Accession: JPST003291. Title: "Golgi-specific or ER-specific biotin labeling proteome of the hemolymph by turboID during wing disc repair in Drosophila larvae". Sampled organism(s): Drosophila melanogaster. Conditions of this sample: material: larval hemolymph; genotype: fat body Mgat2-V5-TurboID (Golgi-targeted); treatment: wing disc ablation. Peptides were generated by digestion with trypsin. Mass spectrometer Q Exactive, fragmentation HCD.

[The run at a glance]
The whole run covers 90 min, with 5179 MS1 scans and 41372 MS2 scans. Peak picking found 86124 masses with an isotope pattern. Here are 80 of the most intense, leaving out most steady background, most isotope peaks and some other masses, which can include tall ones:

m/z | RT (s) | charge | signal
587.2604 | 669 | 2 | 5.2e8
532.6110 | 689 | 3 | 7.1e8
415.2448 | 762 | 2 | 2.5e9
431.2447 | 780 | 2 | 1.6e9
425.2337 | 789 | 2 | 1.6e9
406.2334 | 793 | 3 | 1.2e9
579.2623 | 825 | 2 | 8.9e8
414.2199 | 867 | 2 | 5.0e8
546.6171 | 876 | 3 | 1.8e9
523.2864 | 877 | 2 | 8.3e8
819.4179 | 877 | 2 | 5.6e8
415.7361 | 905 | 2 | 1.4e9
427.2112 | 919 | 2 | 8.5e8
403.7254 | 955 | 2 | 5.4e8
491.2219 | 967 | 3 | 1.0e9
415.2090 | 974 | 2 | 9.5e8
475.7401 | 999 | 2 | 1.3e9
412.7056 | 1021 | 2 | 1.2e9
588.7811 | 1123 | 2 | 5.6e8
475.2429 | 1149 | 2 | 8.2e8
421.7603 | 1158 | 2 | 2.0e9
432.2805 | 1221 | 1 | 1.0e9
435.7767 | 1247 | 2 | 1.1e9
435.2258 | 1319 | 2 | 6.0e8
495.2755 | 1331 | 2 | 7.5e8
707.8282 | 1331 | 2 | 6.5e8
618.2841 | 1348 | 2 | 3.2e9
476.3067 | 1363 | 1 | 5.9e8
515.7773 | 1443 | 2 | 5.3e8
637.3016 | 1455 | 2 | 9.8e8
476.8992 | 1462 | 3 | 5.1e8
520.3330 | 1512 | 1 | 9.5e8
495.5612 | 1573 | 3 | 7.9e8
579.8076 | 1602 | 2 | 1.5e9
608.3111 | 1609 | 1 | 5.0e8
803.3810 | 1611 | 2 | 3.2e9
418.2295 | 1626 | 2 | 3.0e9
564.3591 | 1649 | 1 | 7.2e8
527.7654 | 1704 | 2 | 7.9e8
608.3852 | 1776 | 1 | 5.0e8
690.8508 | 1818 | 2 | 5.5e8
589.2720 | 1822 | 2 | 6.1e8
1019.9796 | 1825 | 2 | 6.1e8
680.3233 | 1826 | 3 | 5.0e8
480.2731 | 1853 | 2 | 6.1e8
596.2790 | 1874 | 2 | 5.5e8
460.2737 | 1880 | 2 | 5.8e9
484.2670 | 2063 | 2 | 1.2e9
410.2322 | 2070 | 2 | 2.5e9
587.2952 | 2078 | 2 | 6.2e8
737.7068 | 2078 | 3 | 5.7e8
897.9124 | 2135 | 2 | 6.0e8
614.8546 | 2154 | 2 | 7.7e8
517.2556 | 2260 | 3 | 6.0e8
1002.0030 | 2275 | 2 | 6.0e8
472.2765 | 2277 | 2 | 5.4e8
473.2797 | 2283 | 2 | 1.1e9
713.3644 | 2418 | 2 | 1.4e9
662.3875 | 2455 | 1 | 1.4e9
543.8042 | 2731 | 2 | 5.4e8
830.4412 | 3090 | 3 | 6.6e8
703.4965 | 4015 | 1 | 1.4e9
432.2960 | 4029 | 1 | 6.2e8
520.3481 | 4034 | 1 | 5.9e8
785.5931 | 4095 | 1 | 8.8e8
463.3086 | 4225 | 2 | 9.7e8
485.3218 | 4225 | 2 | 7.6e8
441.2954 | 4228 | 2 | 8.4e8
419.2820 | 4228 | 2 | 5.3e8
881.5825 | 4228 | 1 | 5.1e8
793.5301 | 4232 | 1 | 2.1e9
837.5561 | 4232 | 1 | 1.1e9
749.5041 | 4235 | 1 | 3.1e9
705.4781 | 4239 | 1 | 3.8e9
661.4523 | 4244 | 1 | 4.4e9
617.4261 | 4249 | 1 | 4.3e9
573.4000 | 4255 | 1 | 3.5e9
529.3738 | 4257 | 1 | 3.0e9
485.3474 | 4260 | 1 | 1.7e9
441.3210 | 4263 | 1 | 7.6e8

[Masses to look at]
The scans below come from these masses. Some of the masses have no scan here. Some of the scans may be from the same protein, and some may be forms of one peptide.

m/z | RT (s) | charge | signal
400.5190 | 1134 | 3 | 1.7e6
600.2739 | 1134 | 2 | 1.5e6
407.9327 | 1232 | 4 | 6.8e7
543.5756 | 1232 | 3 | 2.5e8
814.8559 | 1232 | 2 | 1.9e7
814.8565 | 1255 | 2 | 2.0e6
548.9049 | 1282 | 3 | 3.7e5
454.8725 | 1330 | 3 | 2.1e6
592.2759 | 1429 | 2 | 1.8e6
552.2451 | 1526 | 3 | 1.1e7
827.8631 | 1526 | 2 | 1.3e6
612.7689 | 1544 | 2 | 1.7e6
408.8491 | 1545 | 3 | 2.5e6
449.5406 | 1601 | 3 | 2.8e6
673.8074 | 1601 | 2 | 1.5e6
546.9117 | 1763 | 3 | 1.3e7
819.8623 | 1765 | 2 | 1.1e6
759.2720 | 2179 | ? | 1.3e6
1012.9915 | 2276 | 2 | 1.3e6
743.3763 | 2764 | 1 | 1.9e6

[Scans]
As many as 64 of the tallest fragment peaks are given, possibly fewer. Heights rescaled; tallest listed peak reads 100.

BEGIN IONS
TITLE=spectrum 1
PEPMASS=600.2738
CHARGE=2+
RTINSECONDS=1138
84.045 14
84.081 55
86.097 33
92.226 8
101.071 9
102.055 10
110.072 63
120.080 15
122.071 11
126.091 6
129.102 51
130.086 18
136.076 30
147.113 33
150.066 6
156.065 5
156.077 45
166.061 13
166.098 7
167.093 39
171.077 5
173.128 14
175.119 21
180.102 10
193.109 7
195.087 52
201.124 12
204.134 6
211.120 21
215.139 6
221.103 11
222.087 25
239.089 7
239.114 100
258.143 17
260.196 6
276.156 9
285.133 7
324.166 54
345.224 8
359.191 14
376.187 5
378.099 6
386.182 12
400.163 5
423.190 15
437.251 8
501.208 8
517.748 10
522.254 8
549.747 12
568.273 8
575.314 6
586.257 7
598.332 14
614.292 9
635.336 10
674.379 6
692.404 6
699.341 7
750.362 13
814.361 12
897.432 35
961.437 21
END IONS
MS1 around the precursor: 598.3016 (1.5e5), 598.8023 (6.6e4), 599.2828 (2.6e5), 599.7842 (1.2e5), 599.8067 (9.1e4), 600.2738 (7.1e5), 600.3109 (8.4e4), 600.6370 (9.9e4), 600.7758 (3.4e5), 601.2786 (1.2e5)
Ions assigned: y1 (147.113); y2 (276.156); y3 (423.190); y4 (586.257); y5 (699.341); y6 (814.361); y7 (961.437); y8^2 (549.747); b2 (239.114); b3 (386.182); b4 (501.208); b5 (614.292); y1-H2O (129.102); y1-NH3 (130.086); y2-H2O (258.143); y3-CH4SO (359.191); y4-CH4SO (522.254); y5-CH4SO (635.336); y6-CH4SO (750.362); y7-CH4SO (897.432); y8-CH4SO^2 (517.748); b2-H2O (221.103); a2 (211.120); precursor-CH4SO^2 (568.273); internal HF (285.133); internal FDL (376.187); internal HFD (400.163); imm(E-H2O) (84.045); imm(K-NH3) (84.081); imm(L/I) (86.097); imm(E) (102.055); imm(H) (110.072); imm(F) (120.080); imm(Y) (136.076)
Shortlist:
* THFDLYM(+15.99)EK (prob. 99%)
Source protein: Larval serum protein 1 alpha chain (Lsp1alpha, P11995)

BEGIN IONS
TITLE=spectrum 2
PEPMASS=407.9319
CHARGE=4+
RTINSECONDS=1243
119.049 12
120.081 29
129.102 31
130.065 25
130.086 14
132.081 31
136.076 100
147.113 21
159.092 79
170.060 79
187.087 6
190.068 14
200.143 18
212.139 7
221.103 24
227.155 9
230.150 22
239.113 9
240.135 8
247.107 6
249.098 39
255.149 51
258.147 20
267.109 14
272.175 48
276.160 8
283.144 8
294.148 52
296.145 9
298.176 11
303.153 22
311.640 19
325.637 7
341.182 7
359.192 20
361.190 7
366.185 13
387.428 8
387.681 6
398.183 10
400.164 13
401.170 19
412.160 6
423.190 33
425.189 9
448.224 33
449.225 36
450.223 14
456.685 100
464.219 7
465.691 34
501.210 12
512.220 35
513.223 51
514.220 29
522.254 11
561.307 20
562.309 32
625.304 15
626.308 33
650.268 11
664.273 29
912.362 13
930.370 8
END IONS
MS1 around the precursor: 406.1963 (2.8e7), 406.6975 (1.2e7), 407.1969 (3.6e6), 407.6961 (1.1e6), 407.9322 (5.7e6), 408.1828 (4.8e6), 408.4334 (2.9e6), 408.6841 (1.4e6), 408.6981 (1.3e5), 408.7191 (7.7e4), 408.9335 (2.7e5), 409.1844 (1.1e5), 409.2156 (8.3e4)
Against scan 1, this peptide measures about 429.17 Da heavier. The peaks in common include scan 1's y1 and y3. Moved by the same mass: scan 1's b4 to 930.370 (b7 here).
Ions assigned: y1 (147.113); y3 (423.190); b2 (267.109); b7 (930.370); b7^2 (465.691); y1-H2O (129.102); y1-NH3 (130.086); y2-H2O (258.147); y3-CH4SO (359.192); y4-CH4SO (522.254); b2-H2O (249.098); b3-H2O (412.160); b5-H2O (650.268); b5-H2O^2 (325.637); b7-H2O (912.362); b7-H2O^2 (456.685); b8-H2O^2 (513.223); a2 (239.113); internal HFD (400.164); internal THFD (501.210); imm(F) (120.081); imm(Y) (136.076)
Shortlist:
* EHYTHFDLYM(+15.99)EK (prob. 90%)
Source protein: Larval serum protein 1 alpha chain (Lsp1alpha, P11995)

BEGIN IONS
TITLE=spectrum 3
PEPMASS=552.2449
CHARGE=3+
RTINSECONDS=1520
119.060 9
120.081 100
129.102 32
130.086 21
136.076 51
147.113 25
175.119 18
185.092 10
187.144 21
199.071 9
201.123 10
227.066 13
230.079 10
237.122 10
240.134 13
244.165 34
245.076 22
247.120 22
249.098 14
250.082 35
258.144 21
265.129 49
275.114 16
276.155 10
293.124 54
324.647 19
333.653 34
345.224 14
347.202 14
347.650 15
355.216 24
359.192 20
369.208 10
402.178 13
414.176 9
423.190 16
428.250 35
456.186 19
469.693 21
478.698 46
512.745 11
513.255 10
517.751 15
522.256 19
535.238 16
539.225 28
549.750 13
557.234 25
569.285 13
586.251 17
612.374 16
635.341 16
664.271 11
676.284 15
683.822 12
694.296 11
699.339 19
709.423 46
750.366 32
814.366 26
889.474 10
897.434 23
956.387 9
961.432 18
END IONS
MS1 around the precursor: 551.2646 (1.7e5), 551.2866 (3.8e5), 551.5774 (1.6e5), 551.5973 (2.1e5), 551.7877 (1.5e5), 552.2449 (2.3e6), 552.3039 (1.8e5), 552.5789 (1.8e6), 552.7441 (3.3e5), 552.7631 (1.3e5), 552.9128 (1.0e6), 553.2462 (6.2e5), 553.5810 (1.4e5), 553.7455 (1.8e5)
Compared with scan 2, the neutral mass is about 26.01 Da heavier. Recurring here: scan 2's y1 and y3. Moved by the same mass, divided by the ion's charge: scan 2's b2 to 293.124, b7 to 956.387, b7^2 to 478.698.
Ions assigned: y1 (147.113); y2 (276.155); y3 (423.190); y4 (586.251); y5 (699.339); y6 (814.366); y7 (961.432); y8^2 (549.750); b2 (293.124); b3 (456.186); b4 (557.234); b5 (694.296); b5^2 (347.650); b7 (956.387); b7^2 (478.698); b8^2 (535.238); y1-H2O (129.102); y1-NH3 (130.086); y2-H2O (258.144); y3-CH4SO (359.192); y4-CH4SO (522.256); y5-CH4SO (635.341); y6-CH4SO (750.366); y7-CH4SO (897.434); y8-CH4SO^2 (517.751); b2-H2O (275.114); b4-H2O (539.225); b5-H2O (676.284); b7-H2O^2 (469.693); a2 (265.129); internal HYT (402.178); imm(F) (120.081); imm(Y) (136.076)
Shortlist:
* (+26.02)-EHYTHFDLYM(+15.99)EK (prob. 85%)
* anything else (prob. 15%)
Source protein: Larval serum protein 1 alpha chain (Lsp1alpha, P11995)

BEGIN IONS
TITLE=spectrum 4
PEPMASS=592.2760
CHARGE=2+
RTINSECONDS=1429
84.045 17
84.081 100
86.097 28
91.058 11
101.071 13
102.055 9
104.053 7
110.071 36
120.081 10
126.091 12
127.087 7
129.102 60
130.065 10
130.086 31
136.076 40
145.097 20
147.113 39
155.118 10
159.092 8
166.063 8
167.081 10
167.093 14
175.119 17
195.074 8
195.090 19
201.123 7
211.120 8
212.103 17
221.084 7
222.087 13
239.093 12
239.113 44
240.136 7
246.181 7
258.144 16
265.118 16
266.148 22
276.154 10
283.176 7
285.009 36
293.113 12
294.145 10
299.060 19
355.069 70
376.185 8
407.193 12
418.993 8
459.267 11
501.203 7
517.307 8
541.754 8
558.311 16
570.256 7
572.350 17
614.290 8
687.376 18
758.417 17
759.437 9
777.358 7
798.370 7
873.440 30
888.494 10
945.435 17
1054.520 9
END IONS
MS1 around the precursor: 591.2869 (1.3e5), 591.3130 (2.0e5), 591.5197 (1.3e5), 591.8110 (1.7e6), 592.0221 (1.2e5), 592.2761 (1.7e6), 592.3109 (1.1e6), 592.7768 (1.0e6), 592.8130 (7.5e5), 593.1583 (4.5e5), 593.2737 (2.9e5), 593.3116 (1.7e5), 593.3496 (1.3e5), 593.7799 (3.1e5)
Compared with scan 1, this peptide measures about 16.00 Da lighter. The peaks in common include scan 1's b2, b4, b5, y1 and y2. Moved by the same mass, divided by the ion's charge: scan 1's y3 to 407.193, y4 to 570.256, y6 to 798.370, y7 to 945.435, y8^2 to 541.754.
Ions assigned: y1 (147.113); y2 (276.154); y3 (407.193); y4 (570.256); y6 (798.370); y7 (945.435); y8^2 (541.754); b2 (239.113); b4 (501.203); b5 (614.290); b6 (777.358); y1-H2O (129.102); y1-NH3 (130.086); y2-H2O (258.144); a2 (211.120); internal FDL (376.185); imm(E-H2O) (84.045); imm(K-NH3) (84.081); imm(L/I) (86.097); imm(E) (102.055); imm(M) (104.053); imm(H) (110.071); imm(F) (120.081); imm(Y) (136.076)
Shortlist:
* THFDLYMEK (prob. 99%)
Source protein: Larval serum protein 1 alpha chain (Lsp1alpha, P11995)

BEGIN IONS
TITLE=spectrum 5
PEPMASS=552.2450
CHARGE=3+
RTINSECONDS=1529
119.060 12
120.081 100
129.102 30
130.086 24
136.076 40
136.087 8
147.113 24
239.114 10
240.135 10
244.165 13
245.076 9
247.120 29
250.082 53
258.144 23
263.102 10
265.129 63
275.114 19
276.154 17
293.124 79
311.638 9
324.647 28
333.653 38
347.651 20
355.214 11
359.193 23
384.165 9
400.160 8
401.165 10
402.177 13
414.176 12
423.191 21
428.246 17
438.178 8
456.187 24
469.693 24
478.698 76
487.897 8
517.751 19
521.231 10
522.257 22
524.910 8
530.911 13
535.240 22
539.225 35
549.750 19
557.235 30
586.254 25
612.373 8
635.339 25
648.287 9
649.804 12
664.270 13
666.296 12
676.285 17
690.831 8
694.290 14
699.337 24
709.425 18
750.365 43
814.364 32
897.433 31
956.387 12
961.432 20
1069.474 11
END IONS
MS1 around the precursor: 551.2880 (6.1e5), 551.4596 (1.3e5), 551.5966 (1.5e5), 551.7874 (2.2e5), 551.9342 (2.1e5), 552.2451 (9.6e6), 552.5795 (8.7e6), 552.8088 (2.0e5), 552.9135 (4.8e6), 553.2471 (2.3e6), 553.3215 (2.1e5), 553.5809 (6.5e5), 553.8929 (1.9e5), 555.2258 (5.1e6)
The same precursor as scan 3 and at about the same time. Recurring here: that scan's y1, y2, y3, y4, y5, y6, y7 and y8^2.
Ions assigned: y1 (147.113); y2 (276.154); y3 (423.191); y4 (586.254); y5 (699.337); y6 (814.364); y7 (961.432); y8^2 (549.750); b2 (293.124); b3 (456.187); b4 (557.235); b5 (694.290); b5^2 (347.651); b7 (956.387); b7^2 (478.698); b8 (1069.474); b8^2 (535.240); y1-H2O (129.102); y1-NH3 (130.086); y2-H2O (258.144); y3-CH4SO (359.193); y4-CH4SO (522.257); y5-CH4SO (635.339); y6-CH4SO (750.365); y7-CH4SO (897.433); y8-CH4SO^2 (517.751); b2-H2O (275.114); b3-H2O (438.178); b4-H2O (539.225); b5-H2O (676.285); b7-H2O^2 (469.693); a2 (265.129); a5 (666.296); precursor-CH4SO^3 (530.911); internal TH (239.114); internal FD (263.102); internal HYT-H2O (384.165); internal HFD (400.160); internal HYT (402.177); imm(F) (120.081); imm(Y) (136.076)
Shortlist:
* (+26.02)-EHYTHFDLYM(+15.99)EK (prob. 85%)
* anything else (prob. 15%)
Source protein: Larval serum protein 1 alpha chain (Lsp1alpha, P11995)

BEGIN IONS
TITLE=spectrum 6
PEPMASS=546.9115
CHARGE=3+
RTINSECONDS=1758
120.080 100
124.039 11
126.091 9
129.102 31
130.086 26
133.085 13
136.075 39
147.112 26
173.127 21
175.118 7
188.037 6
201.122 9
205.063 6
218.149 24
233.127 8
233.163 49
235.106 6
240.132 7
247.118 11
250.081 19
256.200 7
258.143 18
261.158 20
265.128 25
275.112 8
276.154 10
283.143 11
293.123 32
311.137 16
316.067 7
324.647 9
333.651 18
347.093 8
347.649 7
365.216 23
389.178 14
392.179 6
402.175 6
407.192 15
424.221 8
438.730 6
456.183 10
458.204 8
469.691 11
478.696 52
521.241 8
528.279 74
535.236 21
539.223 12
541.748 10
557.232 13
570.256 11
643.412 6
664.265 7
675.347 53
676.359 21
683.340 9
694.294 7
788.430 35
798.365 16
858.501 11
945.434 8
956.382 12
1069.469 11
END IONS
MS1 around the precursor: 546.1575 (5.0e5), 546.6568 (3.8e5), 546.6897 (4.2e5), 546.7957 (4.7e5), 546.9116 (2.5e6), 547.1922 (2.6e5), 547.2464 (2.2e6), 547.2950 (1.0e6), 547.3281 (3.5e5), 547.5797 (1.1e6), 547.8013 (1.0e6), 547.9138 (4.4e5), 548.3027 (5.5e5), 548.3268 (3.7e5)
Compared with scan 3, the neutral mass is about 16.00 Da lighter. Shared peaks include scan 3's b4, b5, b5^2, b7, b7^2, b8^2, y1 and y2. Moved by the same mass: that scan's y3 to 407.192, y4 to 570.256, y5 to 683.340, y6 to 798.365, y7 to 945.434.
Ions assigned: y1 (147.112); y2 (276.154); y3 (407.192); y4 (570.256); y5 (683.340); y6 (798.365); y7 (945.434); y8^2 (541.748); b2 (293.123); b3 (456.183); b4 (557.232); b5 (694.294); b5^2 (347.649); b7 (956.382); b7^2 (478.696); b8 (1069.469); b8^2 (535.236); y1-H2O (129.102); y1-NH3 (130.086); y2-H2O (258.143); b2-H2O (275.112); b4-H2O (539.223); b7-H2O^2 (469.691); a2 (265.128); internal DLY (392.179); internal HYT (402.175); imm(F) (120.080); imm(Y) (136.075)
Shortlist:
* (+26.02)-EHYTHFDLYMEK (prob. 80%)
* anything else (prob. 20%)
Source protein: Larval serum protein 1 alpha chain (Lsp1alpha, P11995), if the peptide is right

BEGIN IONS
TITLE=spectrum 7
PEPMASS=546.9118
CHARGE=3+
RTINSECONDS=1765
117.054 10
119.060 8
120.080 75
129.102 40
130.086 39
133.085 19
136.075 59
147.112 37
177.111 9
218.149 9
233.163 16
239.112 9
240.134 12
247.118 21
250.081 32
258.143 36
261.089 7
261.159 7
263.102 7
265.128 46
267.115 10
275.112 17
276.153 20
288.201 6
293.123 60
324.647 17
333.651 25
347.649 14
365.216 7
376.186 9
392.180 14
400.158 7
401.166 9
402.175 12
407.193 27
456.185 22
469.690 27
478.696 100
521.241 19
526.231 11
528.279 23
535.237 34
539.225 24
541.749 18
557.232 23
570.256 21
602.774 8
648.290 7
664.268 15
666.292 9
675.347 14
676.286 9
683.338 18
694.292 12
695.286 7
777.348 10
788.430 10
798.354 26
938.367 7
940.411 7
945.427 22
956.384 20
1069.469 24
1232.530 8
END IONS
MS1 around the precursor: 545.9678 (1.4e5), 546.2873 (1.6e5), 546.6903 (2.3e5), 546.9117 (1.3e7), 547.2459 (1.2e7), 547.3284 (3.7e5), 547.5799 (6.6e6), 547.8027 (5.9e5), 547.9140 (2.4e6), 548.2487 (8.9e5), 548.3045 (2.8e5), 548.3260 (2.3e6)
Against scan 3, the neutral mass is about 16.00 Da lighter. Shared peaks include that scan's b4, b5, b5^2, b7, b7^2, b8^2, y1 and y2. Shifted by that mass, divided by the ion's charge: that scan's y3 to 407.193, y4 to 570.256, y5 to 683.338, y7 to 945.427, y8^2 to 541.749.
Ions assigned: y1 (147.112); y2 (276.153); y3 (407.193); y4 (570.256); y5 (683.338); y7 (945.427); y8^2 (541.749); b2 (293.123); b3 (456.185); b4 (557.232); b5 (694.292); b5^2 (347.649); b7 (956.384); b7^2 (478.696); b8 (1069.469); b8^2 (535.237); b9 (1232.530); y1-H2O (129.102); y1-NH3 (130.086); y2-H2O (258.143); b2-H2O (275.112); b4-H2O (539.225); b5-H2O (676.286); b7-H2O (938.367); b7-H2O^2 (469.690); b8-H2O^2 (526.231); a2 (265.128); a5 (666.292); internal TH (239.112); internal ME (261.089); internal FD (263.102); internal FDL (376.186); internal DLY (392.180); internal HFD (400.158); internal HYT (402.175); imm(F) (120.080); imm(Y) (136.075)
Shortlist:
* (+26.02)-EHYTHFDLYMEK (prob. 85%)
* anything else (prob. 15%)
Source protein: Larval serum protein 1 alpha chain (Lsp1alpha, P11995)

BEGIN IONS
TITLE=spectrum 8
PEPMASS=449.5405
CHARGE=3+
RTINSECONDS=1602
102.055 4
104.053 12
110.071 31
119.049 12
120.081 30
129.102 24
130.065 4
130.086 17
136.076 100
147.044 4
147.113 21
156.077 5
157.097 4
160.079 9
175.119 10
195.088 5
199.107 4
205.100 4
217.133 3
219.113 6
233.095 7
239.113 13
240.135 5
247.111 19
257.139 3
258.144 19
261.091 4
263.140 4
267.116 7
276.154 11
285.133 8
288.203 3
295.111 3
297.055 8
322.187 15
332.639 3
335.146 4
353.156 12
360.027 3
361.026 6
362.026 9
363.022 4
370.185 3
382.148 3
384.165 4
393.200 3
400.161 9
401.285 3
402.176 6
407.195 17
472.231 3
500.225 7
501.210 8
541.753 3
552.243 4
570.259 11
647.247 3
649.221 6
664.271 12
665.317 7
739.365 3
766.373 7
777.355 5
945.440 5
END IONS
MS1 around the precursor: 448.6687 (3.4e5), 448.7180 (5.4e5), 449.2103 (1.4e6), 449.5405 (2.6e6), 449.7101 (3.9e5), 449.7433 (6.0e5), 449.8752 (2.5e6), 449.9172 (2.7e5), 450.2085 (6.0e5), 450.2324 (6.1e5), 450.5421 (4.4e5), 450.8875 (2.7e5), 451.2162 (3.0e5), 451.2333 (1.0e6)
Against scan 4, this peptide measures about 163.06 Da heavier. The peaks in common include that scan's y1, y2, y3, y4, y7 and y8^2. Shifted by that mass: that scan's b2 to 402.176 (b3 here), b4 to 664.271 (b5 here), b5 to 777.355 (b6 here).
Ions assigned: y1 (147.113); y2 (276.154); y3 (407.195); y4 (570.259); y7 (945.440); y8^2 (541.753); b3 (402.176); b5 (664.271); b5^2 (332.639); b6 (777.355); y1-H2O (129.102); y1-NH3 (130.086); y2-H2O (258.144); y4-H2O (552.243); b2-H2O (247.111); b3-H2O (384.165); internal ME-CO (233.095); internal TH (239.113); internal HF-CO (257.139); internal ME (261.091); internal YM-CO (267.116); internal HF (285.133); internal YM (295.111); internal HFD (400.161); internal THFD (501.210); imm(E) (102.055); imm(M) (104.053); imm(H) (110.071); imm(F) (120.081); imm(Y) (136.076)
Shortlist:
* YTHFDLYMEK (prob. 99%)
Source protein: Larval serum protein 1 alpha chain (Lsp1alpha, P11995)

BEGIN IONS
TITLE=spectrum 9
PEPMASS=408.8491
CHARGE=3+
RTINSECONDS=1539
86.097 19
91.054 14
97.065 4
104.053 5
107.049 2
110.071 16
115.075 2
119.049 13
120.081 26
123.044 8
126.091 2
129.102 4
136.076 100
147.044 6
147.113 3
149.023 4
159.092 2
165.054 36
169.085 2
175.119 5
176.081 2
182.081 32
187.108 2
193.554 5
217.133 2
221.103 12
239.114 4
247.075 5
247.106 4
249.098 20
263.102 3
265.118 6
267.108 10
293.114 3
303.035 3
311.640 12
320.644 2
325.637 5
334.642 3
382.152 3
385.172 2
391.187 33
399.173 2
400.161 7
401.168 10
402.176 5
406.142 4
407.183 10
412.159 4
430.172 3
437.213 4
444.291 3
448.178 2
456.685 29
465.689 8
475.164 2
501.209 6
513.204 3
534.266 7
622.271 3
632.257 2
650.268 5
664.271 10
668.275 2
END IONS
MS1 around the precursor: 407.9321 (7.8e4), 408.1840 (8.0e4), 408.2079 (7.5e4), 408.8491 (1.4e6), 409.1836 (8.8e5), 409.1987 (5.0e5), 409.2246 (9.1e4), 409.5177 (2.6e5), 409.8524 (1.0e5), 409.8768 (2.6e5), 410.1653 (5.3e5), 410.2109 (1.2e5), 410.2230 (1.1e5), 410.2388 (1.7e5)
Ions assigned: y1 (182.081); b2 (267.108); b3 (430.172); b5 (668.275); b5^2 (334.642); b7^2 (465.689); b2-H2O (249.098); b3-H2O (412.159); b4-H2O (513.204); b5-H2O (650.268); b5-H2O^2 (325.637); b6-H2O^2 (399.173); b7-H2O^2 (456.685); a2 (239.114); a3 (402.176); internal YT-H2O (247.106); internal FD (263.102); internal YT (265.118); internal HFD (400.161); internal THFD (501.209); imm(L/I) (86.097); imm(H) (110.071); imm(F) (120.081); imm(Y) (136.076)
Shortlist:
* EHYTHFDLY (prob. 98%)
Source protein: Larval serum protein 1 alpha chain (Lsp1alpha, P11995)

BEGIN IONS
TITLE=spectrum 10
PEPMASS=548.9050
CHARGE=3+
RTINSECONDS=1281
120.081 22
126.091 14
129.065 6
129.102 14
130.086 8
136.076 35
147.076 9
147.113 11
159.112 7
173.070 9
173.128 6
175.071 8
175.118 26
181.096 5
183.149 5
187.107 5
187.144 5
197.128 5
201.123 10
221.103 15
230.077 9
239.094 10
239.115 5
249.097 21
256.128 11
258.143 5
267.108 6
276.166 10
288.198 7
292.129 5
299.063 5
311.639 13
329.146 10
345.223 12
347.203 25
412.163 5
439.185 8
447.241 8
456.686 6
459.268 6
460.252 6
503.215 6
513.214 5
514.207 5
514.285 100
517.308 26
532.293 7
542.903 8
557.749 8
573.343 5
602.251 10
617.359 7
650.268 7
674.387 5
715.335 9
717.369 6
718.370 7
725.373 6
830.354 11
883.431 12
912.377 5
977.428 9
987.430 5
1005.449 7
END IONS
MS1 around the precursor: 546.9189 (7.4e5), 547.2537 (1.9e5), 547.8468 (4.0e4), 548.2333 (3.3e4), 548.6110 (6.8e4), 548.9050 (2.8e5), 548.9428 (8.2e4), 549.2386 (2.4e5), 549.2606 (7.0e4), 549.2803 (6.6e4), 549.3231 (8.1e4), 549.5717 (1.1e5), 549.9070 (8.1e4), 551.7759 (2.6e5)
Relative to scan 2, this peptide measures about 15.99 Da heavier. The peaks in common include that scan's b2 and y1. Moved by the same mass: that scan's y3 to 439.185.
Ions assigned: y1 (147.113); y3 (439.185); y4 (602.251); y5 (715.335); y6 (830.354); y7 (977.428); y8^2 (557.749); b2 (267.108); y1-H2O (129.102); y1-NH3 (130.086); y2-H2O (258.143); b2-H2O (249.097); b3-H2O (412.163); b4-H2O (513.214); b5-H2O (650.268); b7-H2O^2 (456.686); a2 (239.115); precursor-H2O^3 (542.903); imm(F) (120.081); imm(Y) (136.076)
Shortlist:
* EHYTHFDLYM(+31.99)EK (prob. 90%)
Source protein: Larval serum protein 1 alpha chain (Lsp1alpha, P11995)

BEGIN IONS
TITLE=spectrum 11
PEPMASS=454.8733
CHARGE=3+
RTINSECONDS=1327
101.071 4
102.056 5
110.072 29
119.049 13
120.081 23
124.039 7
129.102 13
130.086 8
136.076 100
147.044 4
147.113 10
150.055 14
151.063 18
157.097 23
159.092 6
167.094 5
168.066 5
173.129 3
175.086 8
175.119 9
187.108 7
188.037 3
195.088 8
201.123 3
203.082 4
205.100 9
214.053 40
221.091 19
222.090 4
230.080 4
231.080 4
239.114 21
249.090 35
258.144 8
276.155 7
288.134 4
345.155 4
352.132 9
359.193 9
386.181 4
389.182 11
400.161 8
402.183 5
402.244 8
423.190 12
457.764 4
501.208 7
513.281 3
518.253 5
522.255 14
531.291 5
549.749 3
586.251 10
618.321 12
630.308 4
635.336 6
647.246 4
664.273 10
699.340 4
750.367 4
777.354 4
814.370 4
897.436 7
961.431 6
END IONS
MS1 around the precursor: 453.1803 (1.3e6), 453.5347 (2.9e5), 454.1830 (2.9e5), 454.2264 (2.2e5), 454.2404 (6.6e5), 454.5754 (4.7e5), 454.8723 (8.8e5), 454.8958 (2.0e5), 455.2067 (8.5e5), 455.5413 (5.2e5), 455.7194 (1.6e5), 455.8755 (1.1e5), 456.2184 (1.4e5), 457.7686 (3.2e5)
Against scan 8, this peptide measures about 16.00 Da heavier. Shared peaks include scan 8's b3, b5, b6, y1 and y2. Moved by the same mass, divided by the ion's charge: that scan's y3 to 423.190, y4 to 586.251, y7 to 961.431, y8^2 to 549.749.
Ions assigned: y1 (147.113); y2 (276.155); y3 (423.190); y4 (586.251); y5 (699.340); y6 (814.370); y7 (961.431); y8^2 (549.749); b3 (402.183); b5 (664.273); b6 (777.354); b6^2 (389.182); y1-H2O (129.102); y1-NH3 (130.086); y2-H2O (258.144); y3-CH4SO (359.193); y4-CH4SO (522.255); y5-CH4SO (635.336); y6-CH4SO (750.367); y7-CH4SO (897.436); internal THF (386.181); internal HFD (400.161); internal THFD (501.208); imm(E) (102.056); imm(H) (110.072); imm(F) (120.081); imm(Y) (136.076)
Shortlist:
* YTHFDLYM(+15.99)EK (prob. 99%)
Source protein: Larval serum protein 1 alpha chain (Lsp1alpha, P11995)

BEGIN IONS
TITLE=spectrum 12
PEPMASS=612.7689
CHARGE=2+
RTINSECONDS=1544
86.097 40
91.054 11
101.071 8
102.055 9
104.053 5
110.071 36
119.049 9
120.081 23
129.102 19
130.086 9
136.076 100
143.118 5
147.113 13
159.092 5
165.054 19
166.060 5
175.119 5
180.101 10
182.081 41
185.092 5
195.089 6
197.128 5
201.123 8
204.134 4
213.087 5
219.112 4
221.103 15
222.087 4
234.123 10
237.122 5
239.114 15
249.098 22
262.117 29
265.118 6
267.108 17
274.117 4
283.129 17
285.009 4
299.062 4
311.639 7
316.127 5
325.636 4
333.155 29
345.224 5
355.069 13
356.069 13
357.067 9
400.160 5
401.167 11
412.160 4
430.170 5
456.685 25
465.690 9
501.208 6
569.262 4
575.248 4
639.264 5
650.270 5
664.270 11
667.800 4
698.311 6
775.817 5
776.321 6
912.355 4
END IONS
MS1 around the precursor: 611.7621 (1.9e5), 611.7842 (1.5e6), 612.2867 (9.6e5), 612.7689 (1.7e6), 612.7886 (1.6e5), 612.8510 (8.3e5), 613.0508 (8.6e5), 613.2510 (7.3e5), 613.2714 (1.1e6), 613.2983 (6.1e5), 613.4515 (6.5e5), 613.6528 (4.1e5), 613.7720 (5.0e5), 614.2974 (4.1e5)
The same neutral mass as scan 9, in a different charge state and at about the same time. The peaks in common include scan 9's b2, b3, b7^2 and y1.
Ions assigned: y1 (182.081); b2 (267.108); b3 (430.170); b7^2 (465.690); b2-H2O (249.098); b3-H2O (412.160); b5-H2O (650.270); b5-H2O^2 (325.636); b7-H2O (912.355); b7-H2O^2 (456.685); a1 (102.055); a2 (239.114); internal YT-CO (237.122); internal YT (265.118); internal HFD (400.160); internal THFD (501.208); imm(L/I) (86.097); imm(H) (110.071); imm(F) (120.081); imm(Y) (136.076)
Shortlist:
* EHYTHFDLY (prob. 95%)
Source protein: Larval serum protein 1 alpha chain (Lsp1alpha, P11995)

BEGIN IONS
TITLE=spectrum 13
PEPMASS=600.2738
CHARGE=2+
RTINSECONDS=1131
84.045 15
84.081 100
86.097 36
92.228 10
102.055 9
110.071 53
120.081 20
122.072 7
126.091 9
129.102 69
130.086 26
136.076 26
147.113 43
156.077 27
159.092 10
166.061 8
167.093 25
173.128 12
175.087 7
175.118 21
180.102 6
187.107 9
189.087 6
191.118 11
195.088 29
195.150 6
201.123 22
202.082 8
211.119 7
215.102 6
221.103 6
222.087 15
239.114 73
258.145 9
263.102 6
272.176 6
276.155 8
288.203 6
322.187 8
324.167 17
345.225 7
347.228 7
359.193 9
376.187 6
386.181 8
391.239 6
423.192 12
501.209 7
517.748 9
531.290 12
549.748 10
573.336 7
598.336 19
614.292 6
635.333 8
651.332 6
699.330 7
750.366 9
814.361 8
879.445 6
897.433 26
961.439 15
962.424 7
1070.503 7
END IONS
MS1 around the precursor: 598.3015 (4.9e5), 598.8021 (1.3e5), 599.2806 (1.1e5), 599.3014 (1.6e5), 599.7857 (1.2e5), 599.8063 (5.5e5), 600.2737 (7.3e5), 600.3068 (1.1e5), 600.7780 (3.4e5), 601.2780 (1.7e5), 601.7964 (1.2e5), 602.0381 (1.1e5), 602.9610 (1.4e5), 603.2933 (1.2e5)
Same precursor as scan 1 and at about the same time. Recurring here: that scan's b5, y1, y2, y3, y5, y6, y7 and y8^2.
Ions assigned: y1 (147.113); y2 (276.155); y3 (423.192); y5 (699.330); y6 (814.361); y7 (961.439); y8^2 (549.748); b2 (239.114); b3 (386.181); b4 (501.209); b5 (614.292); y1-H2O (129.102); y1-NH3 (130.086); y2-H2O (258.145); y3-CH4SO (359.193); y6-CH4SO (750.366); y7-CH4SO (897.433); y8-CH4SO^2 (517.748); b2-H2O (221.103); a2 (211.119); internal FDL (376.187); imm(E-H2O) (84.045); imm(K-NH3) (84.081); imm(L/I) (86.097); imm(E) (102.055); imm(H) (110.071); imm(F) (120.081); imm(Y) (136.076)
Shortlist:
* THFDLYM(+15.99)EK (prob. 99%)
Source protein: Larval serum protein 1 alpha chain (Lsp1alpha, P11995)

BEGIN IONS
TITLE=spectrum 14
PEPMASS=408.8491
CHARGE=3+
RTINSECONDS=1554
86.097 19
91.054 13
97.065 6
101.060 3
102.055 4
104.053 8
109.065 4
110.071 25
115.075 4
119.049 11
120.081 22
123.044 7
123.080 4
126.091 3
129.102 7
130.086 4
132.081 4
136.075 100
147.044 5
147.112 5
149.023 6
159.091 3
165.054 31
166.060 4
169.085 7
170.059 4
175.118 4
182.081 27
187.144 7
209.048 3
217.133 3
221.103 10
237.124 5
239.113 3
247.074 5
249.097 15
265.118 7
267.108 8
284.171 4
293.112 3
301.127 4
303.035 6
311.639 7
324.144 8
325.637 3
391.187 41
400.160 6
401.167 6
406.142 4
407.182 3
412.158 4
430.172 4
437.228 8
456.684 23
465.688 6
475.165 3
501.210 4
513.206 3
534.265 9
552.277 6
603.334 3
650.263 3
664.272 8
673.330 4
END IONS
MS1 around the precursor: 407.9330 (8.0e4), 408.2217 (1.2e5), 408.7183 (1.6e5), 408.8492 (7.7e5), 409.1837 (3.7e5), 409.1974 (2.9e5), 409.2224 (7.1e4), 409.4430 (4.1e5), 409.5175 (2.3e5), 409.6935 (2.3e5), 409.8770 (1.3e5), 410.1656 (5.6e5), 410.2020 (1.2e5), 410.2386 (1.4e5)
Same precursor as scan 9 and at about the same time. Shared peaks include scan 9's b2, b3, b7^2 and y1.
Ions assigned: y1 (182.081); b2 (267.108); b3 (430.172); b7^2 (465.688); b2-H2O (249.097); b3-H2O (412.158); b4-H2O (513.206); b5-H2O (650.263); b5-H2O^2 (325.637); b7-H2O^2 (456.684); a1 (102.055); a2 (239.113); internal YT-CO (237.124); internal YT (265.118); internal HY (301.127); internal HFD (400.160); internal THFD (501.210); imm(L/I) (86.097); imm(H) (110.071); imm(F) (120.081); imm(Y) (136.075)
Shortlist:
* EHYTHFDLY (prob. 95%)
Source protein: Larval serum protein 1 alpha chain (Lsp1alpha, P11995)

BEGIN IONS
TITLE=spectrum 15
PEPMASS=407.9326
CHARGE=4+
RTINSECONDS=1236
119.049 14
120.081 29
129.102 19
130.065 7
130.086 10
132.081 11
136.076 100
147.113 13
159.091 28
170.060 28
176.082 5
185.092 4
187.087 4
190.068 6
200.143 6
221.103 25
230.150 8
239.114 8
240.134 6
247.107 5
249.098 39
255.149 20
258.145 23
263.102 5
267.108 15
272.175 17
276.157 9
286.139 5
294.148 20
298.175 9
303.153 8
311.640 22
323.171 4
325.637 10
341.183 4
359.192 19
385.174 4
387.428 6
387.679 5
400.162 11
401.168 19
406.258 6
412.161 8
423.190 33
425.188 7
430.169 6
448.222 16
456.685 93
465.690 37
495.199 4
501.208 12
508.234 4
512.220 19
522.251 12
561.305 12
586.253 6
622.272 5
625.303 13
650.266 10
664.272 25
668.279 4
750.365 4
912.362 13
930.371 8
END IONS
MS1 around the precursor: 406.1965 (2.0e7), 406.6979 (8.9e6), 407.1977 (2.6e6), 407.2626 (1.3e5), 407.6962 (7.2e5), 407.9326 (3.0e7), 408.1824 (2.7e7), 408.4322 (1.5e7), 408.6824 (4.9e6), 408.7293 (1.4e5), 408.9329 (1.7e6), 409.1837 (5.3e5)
Same precursor as scan 2 and at about the same time. Recurring here: that scan's b2, b7, b7^2, y1 and y3.
Ions assigned: y1 (147.113); y2 (276.157); y3 (423.190); y4 (586.253); b2 (267.108); b3 (430.169); b5 (668.279); b7 (930.371); b7^2 (465.690); y1-H2O (129.102); y1-NH3 (130.086); y2-H2O (258.145); y3-CH4SO (359.192); y6-CH4SO (750.365); b2-H2O (249.098); b3-H2O (412.161); b5-H2O (650.266); b5-H2O^2 (325.637); b7-H2O (912.362); b7-H2O^2 (456.685); a2 (239.114); internal FD (263.102); internal HFD (400.162); internal THFD (501.208); imm(F) (120.081); imm(Y) (136.076)
Shortlist:
* EHYTHFDLYM(+15.99)EK (prob. 99%)
Source protein: Larval serum protein 1 alpha chain (Lsp1alpha, P11995)

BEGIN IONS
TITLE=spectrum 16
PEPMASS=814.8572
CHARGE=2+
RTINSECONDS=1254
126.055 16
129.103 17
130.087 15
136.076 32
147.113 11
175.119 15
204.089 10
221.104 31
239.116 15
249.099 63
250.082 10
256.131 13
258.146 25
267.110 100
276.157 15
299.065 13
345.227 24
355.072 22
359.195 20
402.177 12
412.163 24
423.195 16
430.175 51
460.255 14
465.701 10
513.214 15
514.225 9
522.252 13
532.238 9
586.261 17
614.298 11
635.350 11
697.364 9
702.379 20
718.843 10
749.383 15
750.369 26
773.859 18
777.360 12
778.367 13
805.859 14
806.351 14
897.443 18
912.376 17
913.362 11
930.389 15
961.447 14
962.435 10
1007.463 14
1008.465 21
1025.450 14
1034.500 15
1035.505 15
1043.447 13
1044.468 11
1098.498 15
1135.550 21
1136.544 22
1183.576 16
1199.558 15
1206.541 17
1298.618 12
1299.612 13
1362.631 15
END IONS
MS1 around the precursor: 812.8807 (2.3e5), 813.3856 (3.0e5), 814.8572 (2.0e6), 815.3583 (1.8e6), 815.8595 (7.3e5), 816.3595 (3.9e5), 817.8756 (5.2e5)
The same neutral mass as scan 2, in a different charge state and at about the same time. The peaks in common include scan 2's b2, b7, b7^2, y1 and y3.
Ions assigned: y1 (147.113); y2 (276.157); y3 (423.195); y4 (586.261); y7 (961.447); y8 (1098.498); y9 (1199.558); y10 (1362.631); b2 (267.110); b3 (430.175); b7 (930.389); b7^2 (465.701); b8 (1043.447); b9 (1206.541); y1-H2O (129.103); y1-NH3 (130.087); y2-H2O (258.146); y3-CH4SO (359.195); y6-CH4SO (750.369); y7-CH4SO (897.443); y8-CH4SO (1034.500); y9-CH4SO (1135.550); y10-CH4SO (1298.618); b2-H2O (249.099); b3-H2O (412.163); b4-H2O (513.214); b7-H2O (912.376); b8-H2O (1025.450); a2 (239.116); a3 (402.177); precursor-H2O^2 (805.859); precursor-NH3^2 (806.351); imm(Y) (136.076); y8-CH4SO iso1 (1035.505); y9-CH4SO iso1 (1136.544); y10-CH4SO iso1 (1299.612)
Shortlist:
* EHYTHFDLYM(+15.99)EK (prob. 99%)
Source protein: Larval serum protein 1 alpha chain (Lsp1alpha, P11995)

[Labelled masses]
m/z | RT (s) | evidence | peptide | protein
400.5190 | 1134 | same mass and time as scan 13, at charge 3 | THFDLYM(+15.99)EK | Lsp1alpha
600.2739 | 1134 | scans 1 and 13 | THFDLYM(+15.99)EK | Lsp1alpha
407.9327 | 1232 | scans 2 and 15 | EHYTHFDLYM(+15.99)EK | Lsp1alpha
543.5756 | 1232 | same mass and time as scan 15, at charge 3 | EHYTHFDLYM(+15.99)EK | Lsp1alpha
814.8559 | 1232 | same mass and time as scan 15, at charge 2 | EHYTHFDLYM(+15.99)EK | Lsp1alpha
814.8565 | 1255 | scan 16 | EHYTHFDLYM(+15.99)EK | Lsp1alpha
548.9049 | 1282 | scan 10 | EHYTHFDLYM(+31.99)EK | Lsp1alpha
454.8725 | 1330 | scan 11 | YTHFDLYM(+15.99)EK | Lsp1alpha
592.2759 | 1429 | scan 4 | THFDLYMEK | Lsp1alpha
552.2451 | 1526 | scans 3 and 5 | (+26.02)-EHYTHFDLYM(+15.99)EK | Lsp1alpha
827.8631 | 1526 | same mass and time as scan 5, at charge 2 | (+26.02)-EHYTHFDLYM(+15.99)EK | Lsp1alpha
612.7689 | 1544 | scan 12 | EHYTHFDLY | Lsp1alpha
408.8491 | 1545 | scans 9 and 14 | EHYTHFDLY | Lsp1alpha
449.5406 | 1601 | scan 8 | YTHFDLYMEK | Lsp1alpha
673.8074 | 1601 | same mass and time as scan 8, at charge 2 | YTHFDLYMEK | Lsp1alpha
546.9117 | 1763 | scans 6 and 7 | (+26.02)-EHYTHFDLYMEK | Lsp1alpha
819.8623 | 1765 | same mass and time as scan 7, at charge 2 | (+26.02)-EHYTHFDLYMEK | Lsp1alpha
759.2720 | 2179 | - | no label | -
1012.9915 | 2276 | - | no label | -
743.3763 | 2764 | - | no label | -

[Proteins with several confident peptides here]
- Scans 1, 2, 3, 4, 5, 7, 8, 9, 10, 11, 12, 13, 14, 15 and 16: 4 peptides of Larval serum protein 1 alpha chain (Lsp1alpha, P11995). These scans cover residues 67-78 of its 816 residues. Scan 6 may belong here too.